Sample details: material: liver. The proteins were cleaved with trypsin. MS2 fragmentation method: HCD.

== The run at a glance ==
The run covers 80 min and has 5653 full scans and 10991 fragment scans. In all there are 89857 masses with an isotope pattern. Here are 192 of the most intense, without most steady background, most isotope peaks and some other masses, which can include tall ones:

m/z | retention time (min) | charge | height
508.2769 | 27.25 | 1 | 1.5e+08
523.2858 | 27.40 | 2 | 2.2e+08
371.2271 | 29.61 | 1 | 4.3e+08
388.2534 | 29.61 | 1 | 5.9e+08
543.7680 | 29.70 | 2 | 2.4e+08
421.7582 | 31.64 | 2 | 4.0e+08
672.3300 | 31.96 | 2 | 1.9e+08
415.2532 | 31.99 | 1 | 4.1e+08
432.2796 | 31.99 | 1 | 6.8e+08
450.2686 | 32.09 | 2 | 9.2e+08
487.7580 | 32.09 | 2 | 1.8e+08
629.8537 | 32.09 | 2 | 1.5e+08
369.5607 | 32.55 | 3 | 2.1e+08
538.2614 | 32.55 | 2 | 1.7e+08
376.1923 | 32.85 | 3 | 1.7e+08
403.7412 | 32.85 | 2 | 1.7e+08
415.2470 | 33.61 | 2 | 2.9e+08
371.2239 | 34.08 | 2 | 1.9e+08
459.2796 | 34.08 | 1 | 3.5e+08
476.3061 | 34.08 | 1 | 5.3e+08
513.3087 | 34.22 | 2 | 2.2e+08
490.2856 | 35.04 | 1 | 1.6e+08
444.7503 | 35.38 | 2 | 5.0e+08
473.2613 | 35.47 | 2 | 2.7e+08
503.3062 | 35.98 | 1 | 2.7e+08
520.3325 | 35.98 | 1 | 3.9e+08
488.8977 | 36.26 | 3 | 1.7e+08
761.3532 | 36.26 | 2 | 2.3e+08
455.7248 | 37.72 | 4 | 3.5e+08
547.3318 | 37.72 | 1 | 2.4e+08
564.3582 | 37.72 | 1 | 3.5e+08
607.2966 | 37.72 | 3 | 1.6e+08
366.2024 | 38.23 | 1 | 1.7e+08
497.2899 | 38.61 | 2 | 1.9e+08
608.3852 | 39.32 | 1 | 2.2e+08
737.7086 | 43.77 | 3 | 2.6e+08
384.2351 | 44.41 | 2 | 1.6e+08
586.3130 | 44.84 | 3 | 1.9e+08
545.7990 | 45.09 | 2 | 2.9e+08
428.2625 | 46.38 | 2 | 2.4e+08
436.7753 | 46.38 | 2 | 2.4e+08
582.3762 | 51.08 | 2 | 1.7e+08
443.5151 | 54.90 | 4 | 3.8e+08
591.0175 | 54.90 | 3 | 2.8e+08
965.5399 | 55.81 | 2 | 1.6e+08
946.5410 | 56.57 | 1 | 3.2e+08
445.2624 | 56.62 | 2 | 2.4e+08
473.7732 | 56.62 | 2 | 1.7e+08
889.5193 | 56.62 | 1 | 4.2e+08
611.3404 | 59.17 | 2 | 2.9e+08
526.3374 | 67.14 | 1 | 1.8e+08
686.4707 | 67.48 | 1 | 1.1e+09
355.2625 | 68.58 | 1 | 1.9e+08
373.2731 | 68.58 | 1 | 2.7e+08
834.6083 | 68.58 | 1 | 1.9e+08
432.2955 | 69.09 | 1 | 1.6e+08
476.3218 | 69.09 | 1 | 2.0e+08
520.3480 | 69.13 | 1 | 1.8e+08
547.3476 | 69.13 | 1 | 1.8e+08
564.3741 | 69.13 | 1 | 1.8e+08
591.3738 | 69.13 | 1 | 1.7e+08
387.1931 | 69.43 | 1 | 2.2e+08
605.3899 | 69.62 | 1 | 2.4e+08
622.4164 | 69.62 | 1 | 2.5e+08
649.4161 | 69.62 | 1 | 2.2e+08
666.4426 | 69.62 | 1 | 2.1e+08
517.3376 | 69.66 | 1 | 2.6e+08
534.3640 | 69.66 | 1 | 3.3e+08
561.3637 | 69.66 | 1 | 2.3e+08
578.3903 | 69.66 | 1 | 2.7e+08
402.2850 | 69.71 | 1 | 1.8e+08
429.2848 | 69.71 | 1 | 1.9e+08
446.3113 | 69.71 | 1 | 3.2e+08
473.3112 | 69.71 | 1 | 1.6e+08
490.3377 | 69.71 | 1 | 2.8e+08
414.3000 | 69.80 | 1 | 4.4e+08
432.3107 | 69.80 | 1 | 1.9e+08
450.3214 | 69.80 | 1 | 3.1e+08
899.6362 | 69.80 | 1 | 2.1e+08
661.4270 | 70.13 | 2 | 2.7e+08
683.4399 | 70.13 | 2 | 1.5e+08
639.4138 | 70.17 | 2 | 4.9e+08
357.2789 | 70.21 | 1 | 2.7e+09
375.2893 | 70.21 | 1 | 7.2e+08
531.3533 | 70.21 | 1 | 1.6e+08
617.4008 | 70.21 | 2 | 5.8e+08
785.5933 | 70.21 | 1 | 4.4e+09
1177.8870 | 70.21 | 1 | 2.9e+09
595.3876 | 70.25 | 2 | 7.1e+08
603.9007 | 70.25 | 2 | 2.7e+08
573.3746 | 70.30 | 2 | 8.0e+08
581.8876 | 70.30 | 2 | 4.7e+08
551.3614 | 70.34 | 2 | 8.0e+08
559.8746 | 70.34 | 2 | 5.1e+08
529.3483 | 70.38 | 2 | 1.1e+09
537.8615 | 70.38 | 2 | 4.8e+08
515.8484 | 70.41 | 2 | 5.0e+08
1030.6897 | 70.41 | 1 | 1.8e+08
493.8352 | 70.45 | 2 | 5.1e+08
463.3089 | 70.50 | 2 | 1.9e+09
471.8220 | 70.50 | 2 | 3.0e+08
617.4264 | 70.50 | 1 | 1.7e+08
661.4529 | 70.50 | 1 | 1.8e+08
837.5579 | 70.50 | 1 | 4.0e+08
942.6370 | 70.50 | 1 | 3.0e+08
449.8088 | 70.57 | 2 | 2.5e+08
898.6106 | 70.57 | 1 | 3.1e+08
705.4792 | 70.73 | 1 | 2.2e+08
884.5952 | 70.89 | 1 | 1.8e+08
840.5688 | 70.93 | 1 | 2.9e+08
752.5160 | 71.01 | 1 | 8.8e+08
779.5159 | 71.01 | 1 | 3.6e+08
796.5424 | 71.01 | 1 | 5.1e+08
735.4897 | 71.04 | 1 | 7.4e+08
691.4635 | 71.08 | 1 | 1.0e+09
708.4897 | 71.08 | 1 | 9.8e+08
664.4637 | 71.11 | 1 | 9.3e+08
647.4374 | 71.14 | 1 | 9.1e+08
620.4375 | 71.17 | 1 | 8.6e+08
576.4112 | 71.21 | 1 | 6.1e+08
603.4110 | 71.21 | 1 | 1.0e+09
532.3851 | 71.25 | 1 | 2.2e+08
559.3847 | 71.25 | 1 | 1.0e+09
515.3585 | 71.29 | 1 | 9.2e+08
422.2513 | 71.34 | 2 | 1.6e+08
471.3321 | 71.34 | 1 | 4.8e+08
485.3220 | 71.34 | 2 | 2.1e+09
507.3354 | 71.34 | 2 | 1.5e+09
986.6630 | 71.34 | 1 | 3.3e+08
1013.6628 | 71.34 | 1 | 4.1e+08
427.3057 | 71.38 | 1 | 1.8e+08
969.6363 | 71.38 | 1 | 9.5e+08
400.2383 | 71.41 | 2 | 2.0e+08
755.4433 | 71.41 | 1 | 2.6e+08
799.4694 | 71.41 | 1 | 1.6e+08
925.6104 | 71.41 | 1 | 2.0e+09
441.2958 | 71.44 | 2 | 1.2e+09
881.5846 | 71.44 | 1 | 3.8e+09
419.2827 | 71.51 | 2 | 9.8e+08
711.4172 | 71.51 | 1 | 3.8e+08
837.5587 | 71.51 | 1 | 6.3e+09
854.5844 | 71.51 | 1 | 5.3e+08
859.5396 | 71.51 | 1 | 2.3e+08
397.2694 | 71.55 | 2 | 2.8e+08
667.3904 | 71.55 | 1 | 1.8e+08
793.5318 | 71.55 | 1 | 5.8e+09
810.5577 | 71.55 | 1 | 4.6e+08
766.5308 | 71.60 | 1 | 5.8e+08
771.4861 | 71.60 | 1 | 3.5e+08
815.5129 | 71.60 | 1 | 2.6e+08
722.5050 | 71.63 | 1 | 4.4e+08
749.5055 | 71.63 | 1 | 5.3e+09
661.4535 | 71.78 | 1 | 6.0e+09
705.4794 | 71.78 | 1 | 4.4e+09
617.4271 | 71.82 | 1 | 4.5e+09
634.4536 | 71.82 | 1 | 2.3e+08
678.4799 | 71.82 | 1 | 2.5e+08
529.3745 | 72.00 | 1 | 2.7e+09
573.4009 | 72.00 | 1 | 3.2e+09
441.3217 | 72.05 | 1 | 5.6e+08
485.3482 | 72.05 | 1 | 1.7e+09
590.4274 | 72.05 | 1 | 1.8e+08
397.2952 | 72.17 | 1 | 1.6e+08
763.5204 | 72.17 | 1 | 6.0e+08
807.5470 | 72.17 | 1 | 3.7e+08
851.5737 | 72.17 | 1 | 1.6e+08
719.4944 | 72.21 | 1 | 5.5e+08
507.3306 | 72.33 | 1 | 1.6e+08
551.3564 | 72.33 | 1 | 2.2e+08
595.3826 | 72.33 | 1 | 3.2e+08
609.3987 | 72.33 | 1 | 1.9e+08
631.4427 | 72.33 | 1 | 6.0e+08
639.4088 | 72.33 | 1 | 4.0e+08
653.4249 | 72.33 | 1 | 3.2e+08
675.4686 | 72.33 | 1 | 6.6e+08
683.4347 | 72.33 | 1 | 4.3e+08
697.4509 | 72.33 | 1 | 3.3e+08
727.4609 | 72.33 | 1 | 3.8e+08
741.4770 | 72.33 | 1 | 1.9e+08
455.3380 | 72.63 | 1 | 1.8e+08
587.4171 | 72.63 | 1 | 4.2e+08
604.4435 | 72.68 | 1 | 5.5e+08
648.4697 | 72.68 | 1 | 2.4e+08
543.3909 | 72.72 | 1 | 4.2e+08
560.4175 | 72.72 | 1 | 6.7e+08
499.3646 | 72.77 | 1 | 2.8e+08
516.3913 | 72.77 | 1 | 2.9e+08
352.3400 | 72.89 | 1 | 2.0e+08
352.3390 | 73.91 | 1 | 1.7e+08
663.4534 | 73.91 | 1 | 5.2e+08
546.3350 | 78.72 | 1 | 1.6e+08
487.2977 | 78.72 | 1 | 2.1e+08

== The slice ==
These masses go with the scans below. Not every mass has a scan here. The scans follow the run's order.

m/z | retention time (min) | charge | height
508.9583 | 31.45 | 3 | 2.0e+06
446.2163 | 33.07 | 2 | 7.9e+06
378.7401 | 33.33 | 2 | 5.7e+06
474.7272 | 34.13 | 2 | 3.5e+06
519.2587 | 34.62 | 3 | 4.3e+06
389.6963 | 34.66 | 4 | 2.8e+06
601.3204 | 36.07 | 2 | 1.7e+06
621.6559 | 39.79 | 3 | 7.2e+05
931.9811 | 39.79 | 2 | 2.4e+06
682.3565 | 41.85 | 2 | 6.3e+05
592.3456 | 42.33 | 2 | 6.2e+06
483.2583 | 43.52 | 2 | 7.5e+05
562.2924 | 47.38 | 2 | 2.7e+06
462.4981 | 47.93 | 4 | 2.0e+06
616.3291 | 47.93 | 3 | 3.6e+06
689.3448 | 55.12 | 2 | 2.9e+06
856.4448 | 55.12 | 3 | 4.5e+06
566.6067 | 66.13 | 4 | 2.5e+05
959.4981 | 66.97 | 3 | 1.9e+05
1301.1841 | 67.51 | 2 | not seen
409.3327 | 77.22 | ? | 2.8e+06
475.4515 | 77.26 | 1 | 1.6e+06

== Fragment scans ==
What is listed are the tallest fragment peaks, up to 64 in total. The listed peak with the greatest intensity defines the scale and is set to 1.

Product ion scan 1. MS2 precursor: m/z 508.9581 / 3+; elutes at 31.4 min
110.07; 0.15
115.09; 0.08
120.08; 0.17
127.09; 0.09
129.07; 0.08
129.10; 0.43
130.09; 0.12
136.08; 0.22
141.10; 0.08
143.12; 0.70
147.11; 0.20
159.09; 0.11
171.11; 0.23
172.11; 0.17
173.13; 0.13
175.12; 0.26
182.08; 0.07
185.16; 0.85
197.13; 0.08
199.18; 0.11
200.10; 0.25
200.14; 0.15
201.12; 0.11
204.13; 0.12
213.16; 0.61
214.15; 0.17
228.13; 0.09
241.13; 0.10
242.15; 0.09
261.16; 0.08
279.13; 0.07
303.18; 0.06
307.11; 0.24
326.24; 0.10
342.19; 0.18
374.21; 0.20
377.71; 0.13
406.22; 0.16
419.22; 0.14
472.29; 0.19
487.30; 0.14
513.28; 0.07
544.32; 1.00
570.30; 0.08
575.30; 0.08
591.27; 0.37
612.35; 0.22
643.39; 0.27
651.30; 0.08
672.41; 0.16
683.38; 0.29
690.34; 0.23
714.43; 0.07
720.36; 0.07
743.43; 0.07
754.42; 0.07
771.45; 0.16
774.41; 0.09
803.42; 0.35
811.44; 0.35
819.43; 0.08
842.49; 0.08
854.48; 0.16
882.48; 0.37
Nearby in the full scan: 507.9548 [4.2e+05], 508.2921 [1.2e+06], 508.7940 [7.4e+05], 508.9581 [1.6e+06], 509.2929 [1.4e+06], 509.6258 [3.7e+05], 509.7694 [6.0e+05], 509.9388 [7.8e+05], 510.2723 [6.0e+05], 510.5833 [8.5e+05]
Ion assignments: -
Likeliest peptide: no peptide assigned

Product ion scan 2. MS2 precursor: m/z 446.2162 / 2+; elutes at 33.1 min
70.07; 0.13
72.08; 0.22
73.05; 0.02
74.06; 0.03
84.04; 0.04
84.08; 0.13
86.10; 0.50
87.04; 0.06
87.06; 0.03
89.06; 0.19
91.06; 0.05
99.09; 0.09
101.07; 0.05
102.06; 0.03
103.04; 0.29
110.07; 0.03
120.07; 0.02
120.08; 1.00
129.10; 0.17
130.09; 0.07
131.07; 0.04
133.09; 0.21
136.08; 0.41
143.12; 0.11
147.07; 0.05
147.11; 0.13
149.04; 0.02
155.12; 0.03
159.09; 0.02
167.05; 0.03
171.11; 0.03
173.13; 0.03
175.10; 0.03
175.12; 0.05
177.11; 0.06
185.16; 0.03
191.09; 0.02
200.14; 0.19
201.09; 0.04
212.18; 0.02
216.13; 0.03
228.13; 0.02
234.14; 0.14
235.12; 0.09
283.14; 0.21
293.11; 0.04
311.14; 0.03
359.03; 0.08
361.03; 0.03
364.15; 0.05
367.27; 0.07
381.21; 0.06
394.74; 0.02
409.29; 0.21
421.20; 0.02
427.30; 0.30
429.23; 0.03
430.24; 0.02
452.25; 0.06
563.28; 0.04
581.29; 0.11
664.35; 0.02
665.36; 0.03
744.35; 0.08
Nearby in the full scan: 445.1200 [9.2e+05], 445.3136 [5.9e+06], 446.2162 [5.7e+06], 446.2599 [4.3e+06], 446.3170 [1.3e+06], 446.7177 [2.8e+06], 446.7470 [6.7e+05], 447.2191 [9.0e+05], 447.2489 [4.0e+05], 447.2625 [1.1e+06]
Ion assignments:
147.11 y1 +K
234.14 y2 +S
381.21 y3 +F
452.25 y4 +A
581.29 y5 +E
744.35 y6 +Y
311.14 b2 +FY
129.10 y1-H2O
130.09 y1-NH3
216.13 y2-H2O
563.28 y5-H2O
283.14 a2
364.15 int(YEA)
84.04 Imm-E-H2O
84.08 Imm-K-NH3
102.06 Imm-E
120.08 Imm-F
136.08 Imm-Y
Likeliest peptide: FYEAFSK
P(correct): 0.99

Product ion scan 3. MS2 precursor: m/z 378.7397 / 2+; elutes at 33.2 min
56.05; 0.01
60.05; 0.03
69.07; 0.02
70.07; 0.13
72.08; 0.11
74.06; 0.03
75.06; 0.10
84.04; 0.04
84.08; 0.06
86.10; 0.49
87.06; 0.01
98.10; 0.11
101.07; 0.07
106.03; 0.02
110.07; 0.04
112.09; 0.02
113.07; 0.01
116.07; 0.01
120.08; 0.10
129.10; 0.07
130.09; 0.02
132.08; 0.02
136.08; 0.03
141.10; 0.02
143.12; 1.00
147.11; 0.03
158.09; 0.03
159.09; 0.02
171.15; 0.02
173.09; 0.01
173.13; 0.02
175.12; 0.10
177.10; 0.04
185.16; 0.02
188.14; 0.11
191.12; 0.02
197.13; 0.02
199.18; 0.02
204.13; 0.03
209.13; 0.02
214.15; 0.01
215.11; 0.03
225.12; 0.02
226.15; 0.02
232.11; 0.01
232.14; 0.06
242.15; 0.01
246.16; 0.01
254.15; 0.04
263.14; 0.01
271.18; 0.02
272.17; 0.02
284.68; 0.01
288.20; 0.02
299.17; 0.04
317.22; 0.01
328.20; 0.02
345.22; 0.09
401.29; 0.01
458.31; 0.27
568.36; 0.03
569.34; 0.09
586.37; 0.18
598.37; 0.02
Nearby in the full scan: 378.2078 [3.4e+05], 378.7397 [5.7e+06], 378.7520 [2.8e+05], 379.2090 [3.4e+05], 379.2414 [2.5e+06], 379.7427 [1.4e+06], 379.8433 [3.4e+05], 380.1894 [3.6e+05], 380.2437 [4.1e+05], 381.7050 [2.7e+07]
Ion assignments:
175.12 y1 +R
288.20 y2 +L
458.31 y4 +AV
586.37 y5 +Q
299.17 b3 +AVQ
158.09 y1-NH3
569.34 y5-NH3
143.12 a2
271.18 a3
72.08 Imm-V
84.04 Imm-Q-NH3
86.10 Imm-L/I
101.07 Imm-Q
112.09 Imm-R-NH3
Likeliest peptide: AVQAVLR
P(correct): 0.60

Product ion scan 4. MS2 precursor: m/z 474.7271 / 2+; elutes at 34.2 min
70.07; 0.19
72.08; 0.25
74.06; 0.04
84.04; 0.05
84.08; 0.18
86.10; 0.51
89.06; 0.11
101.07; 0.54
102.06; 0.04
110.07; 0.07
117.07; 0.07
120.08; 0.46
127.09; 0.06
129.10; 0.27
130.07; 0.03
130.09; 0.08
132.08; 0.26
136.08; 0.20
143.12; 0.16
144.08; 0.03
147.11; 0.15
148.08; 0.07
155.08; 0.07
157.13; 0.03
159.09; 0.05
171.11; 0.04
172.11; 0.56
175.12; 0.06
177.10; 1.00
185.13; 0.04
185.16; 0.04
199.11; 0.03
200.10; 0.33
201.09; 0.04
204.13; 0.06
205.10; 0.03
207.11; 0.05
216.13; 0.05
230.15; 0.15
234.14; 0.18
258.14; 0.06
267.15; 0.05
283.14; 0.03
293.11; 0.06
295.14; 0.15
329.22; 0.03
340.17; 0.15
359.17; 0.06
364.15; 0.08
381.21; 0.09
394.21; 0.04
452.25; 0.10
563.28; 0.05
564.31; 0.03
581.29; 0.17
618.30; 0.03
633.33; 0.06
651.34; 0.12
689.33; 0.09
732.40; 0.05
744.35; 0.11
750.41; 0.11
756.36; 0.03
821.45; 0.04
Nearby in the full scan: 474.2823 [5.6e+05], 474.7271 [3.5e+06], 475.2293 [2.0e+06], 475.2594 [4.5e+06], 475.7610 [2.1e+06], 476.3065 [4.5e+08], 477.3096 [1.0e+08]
Compared with scan 2, this peptide measures about 57.02 Da heavier. Shared peaks include that scan's y1, y2, y3, y4, y5 and y6.
Ion assignments:
147.11 y1 +K
234.14 y2 +S
381.21 y3 +F
452.25 y4 +A
581.29 y5 +E
744.35 y6 +Y
205.10 b1 +[+57.0215]-F
129.10 y1-H2O
130.09 y1-NH3
216.13 y2-H2O
563.28 y5-H2O
177.10 a1
340.17 a2
364.15 int(YEA)
84.04 Imm-E-H2O
84.08 Imm-K-NH3
102.06 Imm-E
120.08 Imm-F
136.08 Imm-Y
Likeliest peptide: [+57.0215]-FYEAFSK
P(correct): 0.75

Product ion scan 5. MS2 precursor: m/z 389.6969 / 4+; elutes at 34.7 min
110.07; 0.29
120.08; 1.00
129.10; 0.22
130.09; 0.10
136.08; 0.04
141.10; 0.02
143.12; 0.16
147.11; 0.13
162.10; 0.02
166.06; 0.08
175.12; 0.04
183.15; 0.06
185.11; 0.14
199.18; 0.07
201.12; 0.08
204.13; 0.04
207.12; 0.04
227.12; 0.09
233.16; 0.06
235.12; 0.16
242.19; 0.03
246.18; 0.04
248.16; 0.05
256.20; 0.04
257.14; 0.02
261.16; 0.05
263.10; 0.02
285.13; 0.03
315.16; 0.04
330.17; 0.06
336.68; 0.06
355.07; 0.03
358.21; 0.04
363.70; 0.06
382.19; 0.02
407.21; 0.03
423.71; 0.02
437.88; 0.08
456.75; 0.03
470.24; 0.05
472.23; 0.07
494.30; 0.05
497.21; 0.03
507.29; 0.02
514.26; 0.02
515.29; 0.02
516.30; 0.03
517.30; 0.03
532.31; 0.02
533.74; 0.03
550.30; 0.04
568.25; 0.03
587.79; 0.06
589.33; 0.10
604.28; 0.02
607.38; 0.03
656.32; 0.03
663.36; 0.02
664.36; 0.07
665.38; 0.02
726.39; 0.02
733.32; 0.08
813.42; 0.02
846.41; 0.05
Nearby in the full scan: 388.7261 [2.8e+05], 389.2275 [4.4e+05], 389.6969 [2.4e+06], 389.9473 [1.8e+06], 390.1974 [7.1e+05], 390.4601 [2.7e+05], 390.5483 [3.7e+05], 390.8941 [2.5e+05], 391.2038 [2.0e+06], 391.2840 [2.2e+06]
Ion assignments:
147.11 y1 +K
246.18 y2 +V
532.31 y5 +SAQ
589.33 y6 +G
726.39 y7 +H
363.70 y7^2+
813.42 y8 +S
407.21 y8^2+
456.75 y9^2+ +V
514.26 y10^2+ +D
587.79 y11^2+ +F
656.32 y12^2+ +H
437.88 y12^3+
470.24 y13^3+ +P
382.19 b3 +FPH
129.10 y1-H2O
130.09 y1-NH3
207.12 int(PH-CO)
235.12 int(PH)
257.14 int(HF-CO)
263.10 int(FD)
285.13 int(HF)
497.21 int(PHFD)
110.07 Imm-H
120.08 Imm-F
Likeliest peptide: FPHFDVSHGSAQVK
P(correct): 0.99

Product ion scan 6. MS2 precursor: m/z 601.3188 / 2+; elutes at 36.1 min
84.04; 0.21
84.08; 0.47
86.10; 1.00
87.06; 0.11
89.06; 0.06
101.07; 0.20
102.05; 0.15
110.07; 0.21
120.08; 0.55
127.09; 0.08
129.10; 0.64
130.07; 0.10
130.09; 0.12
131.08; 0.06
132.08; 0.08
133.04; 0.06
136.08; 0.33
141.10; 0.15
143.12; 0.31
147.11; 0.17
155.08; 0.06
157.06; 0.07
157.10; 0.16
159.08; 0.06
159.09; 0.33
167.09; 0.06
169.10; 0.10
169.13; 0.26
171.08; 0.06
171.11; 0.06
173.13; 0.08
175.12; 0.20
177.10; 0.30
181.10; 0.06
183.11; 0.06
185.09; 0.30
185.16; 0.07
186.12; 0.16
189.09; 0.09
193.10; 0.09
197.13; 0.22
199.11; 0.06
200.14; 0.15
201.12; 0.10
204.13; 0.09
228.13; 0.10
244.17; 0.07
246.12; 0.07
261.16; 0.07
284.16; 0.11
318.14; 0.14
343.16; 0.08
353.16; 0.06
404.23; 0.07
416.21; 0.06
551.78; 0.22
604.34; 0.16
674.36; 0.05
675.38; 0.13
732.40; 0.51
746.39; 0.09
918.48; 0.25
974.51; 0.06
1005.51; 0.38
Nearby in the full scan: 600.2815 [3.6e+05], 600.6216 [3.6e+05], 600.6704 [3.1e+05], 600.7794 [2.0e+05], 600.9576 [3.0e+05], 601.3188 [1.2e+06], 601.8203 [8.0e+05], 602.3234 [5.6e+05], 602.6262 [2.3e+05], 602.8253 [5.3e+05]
Ion assignments:
175.12 y1 +R
404.23 y4 +TGA
604.34 y6 +TV
675.38 y7 +A
732.40 y8 +G
918.48 y9 +W
1005.51 y10 +S
551.78 y11^2+ +P
197.13 b2 +VP
284.16 b3 +S
169.13 a2
159.09 Imm-W
Likeliest peptide: VPSWGATVTGAR
P(correct): 0.99

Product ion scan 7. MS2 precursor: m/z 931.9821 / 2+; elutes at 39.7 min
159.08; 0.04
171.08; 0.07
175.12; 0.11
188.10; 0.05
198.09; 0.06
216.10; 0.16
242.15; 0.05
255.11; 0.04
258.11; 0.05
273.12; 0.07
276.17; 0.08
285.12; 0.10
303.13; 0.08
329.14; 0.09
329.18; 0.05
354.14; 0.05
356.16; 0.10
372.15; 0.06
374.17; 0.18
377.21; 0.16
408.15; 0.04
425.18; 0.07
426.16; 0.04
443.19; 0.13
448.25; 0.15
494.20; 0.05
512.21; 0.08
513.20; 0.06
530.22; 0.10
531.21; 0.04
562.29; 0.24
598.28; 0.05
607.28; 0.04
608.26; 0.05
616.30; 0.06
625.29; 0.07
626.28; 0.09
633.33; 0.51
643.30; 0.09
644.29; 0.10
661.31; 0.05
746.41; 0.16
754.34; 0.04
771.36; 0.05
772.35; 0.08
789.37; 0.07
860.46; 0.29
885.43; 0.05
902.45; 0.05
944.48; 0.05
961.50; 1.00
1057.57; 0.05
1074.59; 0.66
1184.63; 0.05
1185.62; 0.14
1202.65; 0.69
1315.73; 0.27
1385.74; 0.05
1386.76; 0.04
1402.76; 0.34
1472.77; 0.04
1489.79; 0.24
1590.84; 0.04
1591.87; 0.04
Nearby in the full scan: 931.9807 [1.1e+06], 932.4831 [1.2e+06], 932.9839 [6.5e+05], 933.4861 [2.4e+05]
Ion assignments:
175.12 y1 +R
276.17 y2 +T
377.21 y3 +T
448.25 y4 +A
562.29 y5 +N
633.33 y6 +A
746.41 y7 +I
860.46 y8 +N
961.50 y9 +T
1074.59 y10 +I
1202.65 y11 +Q
1315.73 y12 +L
1402.76 y13 +S
1489.79 y14 +S
1590.84 y15 +T
159.08 b2 +AS
273.12 b3 +N
374.17 b4 +T
661.31 b7 +SSL
789.37 b8 +Q
902.45 b9 +I
616.30 y6-NH3
944.48 y9-NH3
1057.57 y10-NH3
1184.63 y11-H2O
1185.62 y11-NH3
1385.74 y13-NH3
1472.77 y14-NH3
255.11 b3-H2O
356.16 b4-H2O
443.19 b5-H2O
530.22 b6-H2O
531.21 b6-NH3
643.30 b7-H2O
644.29 b7-NH3
771.36 b8-H2O
772.35 b8-NH3
885.43 b9-NH3
188.10 int(NT-CO)
198.09 int(NT-H2O)
216.10 int(NT)
242.15 int(LQ)
285.12 int(SNT-H2O)
303.13 int(SNT)
329.18 int(SLQ)
Likeliest peptide: ASNTSSLQITNIANATTR
P(correct): 0.99

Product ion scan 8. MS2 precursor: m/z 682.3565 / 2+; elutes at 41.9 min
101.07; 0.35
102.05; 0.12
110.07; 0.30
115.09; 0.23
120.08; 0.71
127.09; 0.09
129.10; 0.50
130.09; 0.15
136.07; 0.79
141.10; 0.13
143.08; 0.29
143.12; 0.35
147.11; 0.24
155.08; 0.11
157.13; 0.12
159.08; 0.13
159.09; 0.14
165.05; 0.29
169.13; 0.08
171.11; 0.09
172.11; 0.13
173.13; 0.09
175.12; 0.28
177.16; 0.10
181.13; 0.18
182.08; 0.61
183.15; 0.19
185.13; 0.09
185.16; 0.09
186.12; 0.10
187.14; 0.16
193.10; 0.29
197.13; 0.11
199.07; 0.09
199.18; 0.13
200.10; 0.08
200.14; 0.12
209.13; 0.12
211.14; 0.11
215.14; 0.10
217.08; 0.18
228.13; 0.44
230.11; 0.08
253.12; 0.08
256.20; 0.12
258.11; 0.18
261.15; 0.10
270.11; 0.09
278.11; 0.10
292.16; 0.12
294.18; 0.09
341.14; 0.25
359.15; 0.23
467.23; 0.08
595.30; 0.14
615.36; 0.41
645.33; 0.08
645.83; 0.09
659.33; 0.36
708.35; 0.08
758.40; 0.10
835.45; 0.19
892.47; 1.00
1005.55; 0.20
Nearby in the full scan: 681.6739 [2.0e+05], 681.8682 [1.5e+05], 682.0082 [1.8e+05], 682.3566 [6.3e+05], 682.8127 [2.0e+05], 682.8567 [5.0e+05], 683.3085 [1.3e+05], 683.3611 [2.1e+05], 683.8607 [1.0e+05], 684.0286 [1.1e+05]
Ion assignments: -
Likeliest peptide: unknown

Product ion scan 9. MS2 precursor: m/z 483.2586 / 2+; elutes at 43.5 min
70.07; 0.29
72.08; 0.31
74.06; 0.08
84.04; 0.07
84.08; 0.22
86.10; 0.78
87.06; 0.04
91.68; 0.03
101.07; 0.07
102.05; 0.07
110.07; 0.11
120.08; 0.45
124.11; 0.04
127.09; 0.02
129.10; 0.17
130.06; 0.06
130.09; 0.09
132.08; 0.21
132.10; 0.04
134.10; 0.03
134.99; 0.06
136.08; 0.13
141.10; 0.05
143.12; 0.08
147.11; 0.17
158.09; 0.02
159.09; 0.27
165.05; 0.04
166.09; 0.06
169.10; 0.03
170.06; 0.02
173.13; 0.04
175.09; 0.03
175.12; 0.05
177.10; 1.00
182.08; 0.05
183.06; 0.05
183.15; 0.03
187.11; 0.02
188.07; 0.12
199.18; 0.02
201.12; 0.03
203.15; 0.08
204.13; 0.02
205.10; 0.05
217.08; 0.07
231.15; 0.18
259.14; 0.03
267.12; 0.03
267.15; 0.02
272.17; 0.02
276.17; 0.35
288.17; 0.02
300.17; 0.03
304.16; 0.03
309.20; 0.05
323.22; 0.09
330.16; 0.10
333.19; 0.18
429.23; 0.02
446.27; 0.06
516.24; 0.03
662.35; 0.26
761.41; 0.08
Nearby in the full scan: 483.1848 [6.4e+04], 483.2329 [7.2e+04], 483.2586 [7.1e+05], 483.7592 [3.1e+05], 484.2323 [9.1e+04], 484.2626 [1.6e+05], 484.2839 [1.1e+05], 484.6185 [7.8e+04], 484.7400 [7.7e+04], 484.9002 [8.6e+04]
Ion assignments:
147.11 y1 +K
333.19 y2 +W
446.27 y3 +L
662.35 y5 +SE
761.41 y6 +V
205.10 b1 +[+57.0215]-F
304.16 b2 +V
129.10 y1-H2O
130.09 y1-NH3
177.10 a1
276.17 a2
169.10 int(VS-H2O)
187.11 int(VS)
217.08 int(SE)
272.17 int(LW-CO)
300.17 int(LW)
330.16 int(SEL)
429.23 int(VSEL)
516.24 int(SELW)
72.08 Imm-V
84.04 Imm-E-H2O
84.08 Imm-K-NH3
86.10 Imm-L/I
102.05 Imm-E
120.08 Imm-F
159.09 Imm-W
Likeliest peptide: [+57.0215]-FVSELWK
P(correct): 0.85

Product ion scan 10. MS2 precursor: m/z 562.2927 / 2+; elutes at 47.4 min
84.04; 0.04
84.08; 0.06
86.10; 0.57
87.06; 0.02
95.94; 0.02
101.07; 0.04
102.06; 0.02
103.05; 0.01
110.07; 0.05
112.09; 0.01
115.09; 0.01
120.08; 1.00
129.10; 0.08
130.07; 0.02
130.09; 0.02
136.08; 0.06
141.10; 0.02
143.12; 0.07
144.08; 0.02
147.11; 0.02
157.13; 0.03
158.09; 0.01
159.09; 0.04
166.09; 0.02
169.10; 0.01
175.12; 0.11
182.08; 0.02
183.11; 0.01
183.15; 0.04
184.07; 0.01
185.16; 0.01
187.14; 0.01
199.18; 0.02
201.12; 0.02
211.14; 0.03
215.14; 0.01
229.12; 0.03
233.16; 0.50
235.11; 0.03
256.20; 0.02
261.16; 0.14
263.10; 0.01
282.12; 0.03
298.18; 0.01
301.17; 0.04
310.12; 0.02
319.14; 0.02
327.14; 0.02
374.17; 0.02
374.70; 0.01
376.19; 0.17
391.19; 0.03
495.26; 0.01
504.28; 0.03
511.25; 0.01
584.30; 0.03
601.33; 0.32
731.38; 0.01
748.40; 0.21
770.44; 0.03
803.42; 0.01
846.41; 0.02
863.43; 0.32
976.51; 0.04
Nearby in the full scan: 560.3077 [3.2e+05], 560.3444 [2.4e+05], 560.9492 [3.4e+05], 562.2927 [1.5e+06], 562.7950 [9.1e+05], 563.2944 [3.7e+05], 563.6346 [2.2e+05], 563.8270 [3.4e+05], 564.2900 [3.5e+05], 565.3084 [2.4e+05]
Ion assignments:
175.12 y1 +R
391.19 y3 +SE
504.28 y4 +L
601.33 y5 +P
301.17 y5^2+
748.40 y6 +F
374.70 y6^2+
863.43 y7 +D
976.51 y8 +L
261.16 b2 +FL
376.19 b3 +D
158.09 y1-NH3
374.17 y3-NH3
584.30 y5-NH3
731.38 y6-NH3
233.16 a2
183.11 int(LS-H2O)
183.15 int(PL-CO)
201.12 int(LS)
211.14 int(PL)
229.12 int(LD)
235.11 int(DF-CO)
263.10 int(DF)
298.18 int(PLS)
84.04 Imm-E-H2O
86.10 Imm-L/I
102.06 Imm-E
112.09 Imm-R-NH3
120.08 Imm-F
Likeliest peptide: FLDFPLSER
P(correct): 0.99

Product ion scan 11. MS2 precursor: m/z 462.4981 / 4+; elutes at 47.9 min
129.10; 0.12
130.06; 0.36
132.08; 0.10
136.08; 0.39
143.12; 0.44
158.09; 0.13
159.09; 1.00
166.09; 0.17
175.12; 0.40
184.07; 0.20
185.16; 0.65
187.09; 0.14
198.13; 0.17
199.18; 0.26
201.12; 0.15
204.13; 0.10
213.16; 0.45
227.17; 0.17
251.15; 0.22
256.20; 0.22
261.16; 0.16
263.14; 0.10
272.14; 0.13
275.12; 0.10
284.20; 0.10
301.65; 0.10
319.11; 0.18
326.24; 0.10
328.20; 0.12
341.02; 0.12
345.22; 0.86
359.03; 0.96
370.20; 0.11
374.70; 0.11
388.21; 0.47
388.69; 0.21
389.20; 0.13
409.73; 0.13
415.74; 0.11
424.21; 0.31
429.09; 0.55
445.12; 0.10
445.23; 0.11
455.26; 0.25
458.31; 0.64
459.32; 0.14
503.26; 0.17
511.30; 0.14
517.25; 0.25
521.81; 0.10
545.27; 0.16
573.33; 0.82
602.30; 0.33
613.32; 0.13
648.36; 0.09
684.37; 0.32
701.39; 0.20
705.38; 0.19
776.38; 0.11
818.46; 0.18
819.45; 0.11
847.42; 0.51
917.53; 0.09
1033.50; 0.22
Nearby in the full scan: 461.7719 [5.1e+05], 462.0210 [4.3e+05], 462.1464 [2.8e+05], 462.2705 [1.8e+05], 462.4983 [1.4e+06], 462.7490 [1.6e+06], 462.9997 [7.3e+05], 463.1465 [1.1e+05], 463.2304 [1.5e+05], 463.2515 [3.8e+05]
Ion assignments:
175.12 y1 +R
345.22 y3 +GL
458.31 y4 +L
573.33 y5 +D
701.39 y6 +Q
251.15 b2 +IH
388.21 b3 +H
613.32 b5 +PQ
776.38 b6 +Y
388.69 b6^2+
847.42 b7 +A
424.21 b7^2+
1033.50 b8 +W
517.25 b8^2+
158.09 y1-NH3
328.20 y3-NH3
684.37 y6-NH3
370.20 b3-H2O
275.12 int(HH)
284.20 int(LGL)
136.08 Imm-Y
159.09 Imm-W
Likeliest peptide: IHHPQYAWLQDLGLR
P(correct): 0.99

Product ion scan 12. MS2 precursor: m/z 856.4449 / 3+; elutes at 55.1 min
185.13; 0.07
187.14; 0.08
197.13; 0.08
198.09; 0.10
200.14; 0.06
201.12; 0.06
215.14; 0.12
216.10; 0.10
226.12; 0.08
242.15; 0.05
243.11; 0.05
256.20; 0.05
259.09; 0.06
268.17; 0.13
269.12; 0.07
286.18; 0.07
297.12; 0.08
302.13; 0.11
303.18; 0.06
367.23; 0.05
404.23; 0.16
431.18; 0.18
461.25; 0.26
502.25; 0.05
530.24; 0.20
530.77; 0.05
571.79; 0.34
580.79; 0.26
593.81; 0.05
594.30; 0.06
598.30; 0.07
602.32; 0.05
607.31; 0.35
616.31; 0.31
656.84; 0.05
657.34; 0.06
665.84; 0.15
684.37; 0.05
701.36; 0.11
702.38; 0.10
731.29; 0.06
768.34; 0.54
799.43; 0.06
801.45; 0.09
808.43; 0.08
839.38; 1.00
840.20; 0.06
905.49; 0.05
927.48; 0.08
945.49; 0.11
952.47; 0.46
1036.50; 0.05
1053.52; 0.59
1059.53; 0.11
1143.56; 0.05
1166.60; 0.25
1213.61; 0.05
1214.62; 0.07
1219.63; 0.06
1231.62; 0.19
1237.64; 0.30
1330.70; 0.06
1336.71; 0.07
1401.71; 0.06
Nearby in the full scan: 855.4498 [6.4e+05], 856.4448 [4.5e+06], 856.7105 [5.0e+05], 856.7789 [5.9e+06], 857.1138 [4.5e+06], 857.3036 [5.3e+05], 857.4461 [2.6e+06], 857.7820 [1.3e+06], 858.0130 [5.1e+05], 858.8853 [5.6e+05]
Ion assignments:
303.18 y2 +QR
404.23 y3 +T
461.25 y4 +G
768.34 y6 +C[+57.0215]F
839.38 y7 +A
952.47 y8 +L
1053.52 y9 +T
1166.60 y10 +L
1237.64 y11 +A
1336.71 y12 +V
302.13 b3 +TAE
431.18 b4 +E
530.24 b5 +V
945.49 b9
1059.53 b10 +N
580.79 b11^2+ +T
1231.62 b12 +A
616.31 b12^2+
1330.70 b13 +V
665.84 b13^2+
1401.71 b14 +A
701.36 b14^2+
808.43 b16^2+ +LT
1219.63 y11-H2O
927.48 b9-H2O
1143.56 b11-NH3
571.79 b11-H2O^2+
1213.61 b12-H2O
607.31 b12-H2O^2+
656.84 b13-H2O^2+
657.34 b13-NH3^2+
502.25 a5
185.13 int(AL)
187.14 int(LT-CO)
197.13 int(LT-H2O)
198.09 int(NT-H2O)
201.12 int(TV)
215.14 int(LT)
216.10 int(NT)
242.15 int(AVA)
259.09 int(EE)
268.17 int(ALT-H2O)
286.18 int(ALT)
1214.62 b12-H2O isotope
Likeliest peptide: TAEEVKSTVNTAVALTLAC[+57.0215]FGTQR
P(correct): 0.99

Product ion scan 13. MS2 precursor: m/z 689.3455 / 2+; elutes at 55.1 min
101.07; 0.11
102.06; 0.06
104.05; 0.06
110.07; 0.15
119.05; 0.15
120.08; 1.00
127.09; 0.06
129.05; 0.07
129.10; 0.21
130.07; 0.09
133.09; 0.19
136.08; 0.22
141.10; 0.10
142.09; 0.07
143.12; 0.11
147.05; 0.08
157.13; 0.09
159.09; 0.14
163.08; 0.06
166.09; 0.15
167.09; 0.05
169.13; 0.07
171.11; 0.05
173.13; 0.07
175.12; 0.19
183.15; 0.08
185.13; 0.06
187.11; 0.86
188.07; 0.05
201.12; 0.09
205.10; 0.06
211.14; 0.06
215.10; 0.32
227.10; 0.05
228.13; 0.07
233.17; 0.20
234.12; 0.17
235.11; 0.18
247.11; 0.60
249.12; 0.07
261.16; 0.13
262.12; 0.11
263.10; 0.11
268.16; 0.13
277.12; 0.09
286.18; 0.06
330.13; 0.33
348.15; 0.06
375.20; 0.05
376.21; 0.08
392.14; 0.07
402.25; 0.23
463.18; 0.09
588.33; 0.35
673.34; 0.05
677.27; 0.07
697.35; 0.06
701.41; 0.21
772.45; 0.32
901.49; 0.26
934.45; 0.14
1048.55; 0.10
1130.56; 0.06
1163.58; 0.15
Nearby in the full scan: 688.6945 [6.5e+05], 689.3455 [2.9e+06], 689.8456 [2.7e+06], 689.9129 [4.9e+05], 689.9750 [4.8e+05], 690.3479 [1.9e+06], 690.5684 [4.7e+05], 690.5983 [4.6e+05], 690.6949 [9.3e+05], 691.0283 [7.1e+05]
Ion assignments:
175.12 y1 +R
402.25 y4 +GAV
588.33 y5 +W
701.41 y6 +I
772.45 y7 +A
901.49 y8 +E
1163.58 y10 +DF
215.10 b2 +DV
330.13 b3 +D
677.27 b6 +FEA
187.11 a2
143.12 int(AV-CO)
157.13 int(AI-CO)
171.11 int(AV)
185.13 int(AI)
228.13 int(GAV)
235.11 int(DF-CO)
249.12 int(FE-CO)
263.10 int(DF)
277.12 int(FE)
348.15 int(FEA)
392.14 int(DFE)
463.18 int(DFEA)
102.06 Imm-E
120.08 Imm-F
159.09 Imm-W
Likeliest peptide: DVDFEAIWGAVR
P(correct): 0.99

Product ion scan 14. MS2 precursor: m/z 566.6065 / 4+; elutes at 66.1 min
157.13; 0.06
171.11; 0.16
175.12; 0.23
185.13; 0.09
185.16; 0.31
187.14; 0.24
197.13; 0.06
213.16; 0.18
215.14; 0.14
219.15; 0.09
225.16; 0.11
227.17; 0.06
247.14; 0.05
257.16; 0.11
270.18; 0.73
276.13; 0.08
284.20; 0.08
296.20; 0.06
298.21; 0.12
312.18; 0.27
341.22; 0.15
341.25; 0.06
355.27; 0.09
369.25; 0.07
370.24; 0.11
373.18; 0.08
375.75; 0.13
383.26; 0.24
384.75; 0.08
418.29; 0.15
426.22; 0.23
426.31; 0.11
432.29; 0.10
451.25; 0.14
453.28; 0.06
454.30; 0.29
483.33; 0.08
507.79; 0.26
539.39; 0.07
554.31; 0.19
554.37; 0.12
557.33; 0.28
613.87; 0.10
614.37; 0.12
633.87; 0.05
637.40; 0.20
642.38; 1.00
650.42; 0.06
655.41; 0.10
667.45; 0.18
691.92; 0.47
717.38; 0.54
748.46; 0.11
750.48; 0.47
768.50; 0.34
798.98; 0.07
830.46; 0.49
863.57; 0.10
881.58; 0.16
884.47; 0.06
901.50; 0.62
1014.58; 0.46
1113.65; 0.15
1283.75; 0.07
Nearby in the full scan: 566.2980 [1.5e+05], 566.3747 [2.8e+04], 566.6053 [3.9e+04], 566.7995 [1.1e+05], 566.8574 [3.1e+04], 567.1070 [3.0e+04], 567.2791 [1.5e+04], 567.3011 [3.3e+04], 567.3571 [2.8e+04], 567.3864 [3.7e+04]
Ion assignments:
175.12 y1 +R
312.18 y2 +H
426.22 y3 +N
554.31 y4 +K
717.38 y5 +Y
830.46 y6 +L
901.50 y7 +A
451.25 y7^2+
1014.58 y8 +L
507.79 y8^2+
1113.65 y9 +V
557.33 y9^2+
613.87 y10^2+ +L
1283.75 y11 +G
642.38 y11^2+
691.92 y12^2+ +V
748.46 y13^2+ +L
798.98 y14^2+ +T
257.16 b2 +[+57.0215]-AK
370.24 b3 +L
483.33 b4 +L
667.45 b6 +AL
768.50 b7 +T
384.75 b7^2+
881.58 b8 +L
884.47 y7-NH3
633.87 y11-NH3^2+
650.42 b6-NH3
750.48 b7-H2O
375.75 b7-H2O^2+
863.57 b8-H2O
432.29 b8-H2O^2+
157.13 int(LA-CO)
171.11 int(GL)
185.13 int(LA)
185.16 int(LV-CO)
187.14 int(LT-CO)
197.13 int(LT-H2O)
213.16 int(LV)
215.14 int(LT)
227.17 int(LL)
270.18 int(LVG)
284.20 int(VLA)
298.21 int(LLA)
355.27 int(KLL)
369.25 int(VGLV)
383.26 int(LVGL)
426.31 int(KLLA)
614.37 y10^2+ isotope
Likeliest peptide: [+57.0215]-AKLLALTLVGLVLALYKNHR
P(correct): 0.65

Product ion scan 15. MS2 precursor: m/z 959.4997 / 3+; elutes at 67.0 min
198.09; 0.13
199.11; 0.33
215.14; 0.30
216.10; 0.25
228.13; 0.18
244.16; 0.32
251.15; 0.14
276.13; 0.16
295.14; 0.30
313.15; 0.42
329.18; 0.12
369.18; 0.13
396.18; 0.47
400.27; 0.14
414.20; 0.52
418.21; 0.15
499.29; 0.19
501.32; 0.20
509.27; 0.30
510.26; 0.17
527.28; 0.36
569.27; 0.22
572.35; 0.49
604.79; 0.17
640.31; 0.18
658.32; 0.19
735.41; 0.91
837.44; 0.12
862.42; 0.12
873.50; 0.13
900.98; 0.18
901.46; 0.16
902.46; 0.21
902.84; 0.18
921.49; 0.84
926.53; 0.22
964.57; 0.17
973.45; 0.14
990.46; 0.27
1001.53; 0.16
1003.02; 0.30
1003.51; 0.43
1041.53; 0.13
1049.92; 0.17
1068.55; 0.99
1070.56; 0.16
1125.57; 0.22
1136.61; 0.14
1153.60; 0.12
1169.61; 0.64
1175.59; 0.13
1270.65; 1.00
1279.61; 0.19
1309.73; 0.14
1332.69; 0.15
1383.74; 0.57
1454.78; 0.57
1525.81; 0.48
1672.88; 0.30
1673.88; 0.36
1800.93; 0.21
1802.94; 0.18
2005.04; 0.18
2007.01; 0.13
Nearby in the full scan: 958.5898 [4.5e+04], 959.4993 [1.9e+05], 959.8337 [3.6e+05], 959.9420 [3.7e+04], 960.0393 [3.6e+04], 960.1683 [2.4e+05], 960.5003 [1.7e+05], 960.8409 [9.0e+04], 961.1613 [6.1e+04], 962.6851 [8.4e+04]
Ion assignments:
244.16 y2 +PK
400.27 y3 +R
501.32 y4 +T
572.35 y5 +A
735.41 y6 +Y
921.49 y7 +W
1068.55 y8 +F
1169.61 y9 +T
1270.65 y10 +T
1383.74 y11 +L
1454.78 y12 +A
1525.81 y13 +A
1672.88 y14 +F
1800.93 y16 +GA
900.98 y16^2+
2005.04 y18 +GF
1003.02 y18^2+
1175.59 y21^2+ +TLM
215.14 b2 +TL
527.28 b5 +PTN
509.27 b5-H2O
499.29 a5
198.09 int(TN-H2O)
199.11 int(PT)
216.10 int(TN)
276.13 int(FGA)
295.14 int(PTN-H2O)
313.15 int(PTN)
329.18 int(NTL)
414.20 int(PTNT)
658.32 int(PTNTLM)
1673.88 y14 isotope
Likeliest peptide: TLPTNTLMGFGAFAALTTFWYATRPK
P(correct): 0.99

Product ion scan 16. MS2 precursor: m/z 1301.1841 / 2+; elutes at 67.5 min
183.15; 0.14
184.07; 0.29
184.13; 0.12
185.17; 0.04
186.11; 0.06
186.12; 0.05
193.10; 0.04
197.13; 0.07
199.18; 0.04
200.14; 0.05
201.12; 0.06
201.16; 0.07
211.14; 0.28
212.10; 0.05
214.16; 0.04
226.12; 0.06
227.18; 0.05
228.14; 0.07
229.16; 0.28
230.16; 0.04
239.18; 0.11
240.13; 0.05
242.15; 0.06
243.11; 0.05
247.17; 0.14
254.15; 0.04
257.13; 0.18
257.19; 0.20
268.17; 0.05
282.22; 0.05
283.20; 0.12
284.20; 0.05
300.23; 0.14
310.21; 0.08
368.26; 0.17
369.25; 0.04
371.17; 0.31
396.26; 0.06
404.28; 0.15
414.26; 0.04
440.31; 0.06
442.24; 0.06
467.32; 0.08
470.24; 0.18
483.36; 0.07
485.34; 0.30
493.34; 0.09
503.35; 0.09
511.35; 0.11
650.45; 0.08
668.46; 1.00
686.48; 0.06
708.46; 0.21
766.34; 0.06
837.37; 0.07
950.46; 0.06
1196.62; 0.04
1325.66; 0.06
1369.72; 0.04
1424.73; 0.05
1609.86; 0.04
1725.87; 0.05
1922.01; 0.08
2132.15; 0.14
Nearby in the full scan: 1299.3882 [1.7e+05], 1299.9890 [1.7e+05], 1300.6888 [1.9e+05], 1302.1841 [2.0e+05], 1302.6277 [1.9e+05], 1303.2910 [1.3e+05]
Ion assignments:
766.34 y7
837.37 y8 +A
950.46 y9 +I
1196.62 y11 +FV
1325.66 y12 +E
1424.73 y13 +V
1725.87 y16 +STL
1922.01 y18 +PV
2132.15 y20 +PL
257.13 b2 +[+57.0215]-AQ
371.17 b3 +N
470.24 b4 +V
200.14 y2-H2O
201.12 y2-NH3
442.24 a4
Likeliest peptide: [+57.0215]-AQNVPLPVSTLVEFVIAATDC[+57.0215]TAK
P(correct): 0.40

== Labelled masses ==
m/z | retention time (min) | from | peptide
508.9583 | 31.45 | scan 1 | unlabelled
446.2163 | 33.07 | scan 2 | FYEAFSK
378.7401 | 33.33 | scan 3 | AVQAVLR (uncertain)
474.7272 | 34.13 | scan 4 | [+57.0215]-FYEAFSK (uncertain)
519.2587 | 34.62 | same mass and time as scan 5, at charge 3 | FPHFDVSHGSAQVK
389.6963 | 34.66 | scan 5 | FPHFDVSHGSAQVK
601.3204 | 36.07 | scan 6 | VPSWGATVTGAR
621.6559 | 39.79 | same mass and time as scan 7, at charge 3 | ASNTSSLQITNIANATTR
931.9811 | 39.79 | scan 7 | ASNTSSLQITNIANATTR
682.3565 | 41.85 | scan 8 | unlabelled
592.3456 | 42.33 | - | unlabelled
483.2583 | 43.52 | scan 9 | [+57.0215]-FVSELWK
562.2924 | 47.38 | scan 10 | FLDFPLSER
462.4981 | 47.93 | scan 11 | IHHPQYAWLQDLGLR
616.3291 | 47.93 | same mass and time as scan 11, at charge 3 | IHHPQYAWLQDLGLR
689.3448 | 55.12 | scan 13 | DVDFEAIWGAVR
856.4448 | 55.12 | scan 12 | TAEEVKSTVNTAVALTLAC[+57.0215]FGTQR
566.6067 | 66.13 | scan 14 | [+57.0215]-AKLLALTLVGLVLALYKNHR (uncertain)
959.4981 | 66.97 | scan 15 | TLPTNTLMGFGAFAALTTFWYATRPK
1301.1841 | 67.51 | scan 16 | [+57.0215]-AQNVPLPVSTLVEFVIAATDC[+57.0215]TAK (only a guess)
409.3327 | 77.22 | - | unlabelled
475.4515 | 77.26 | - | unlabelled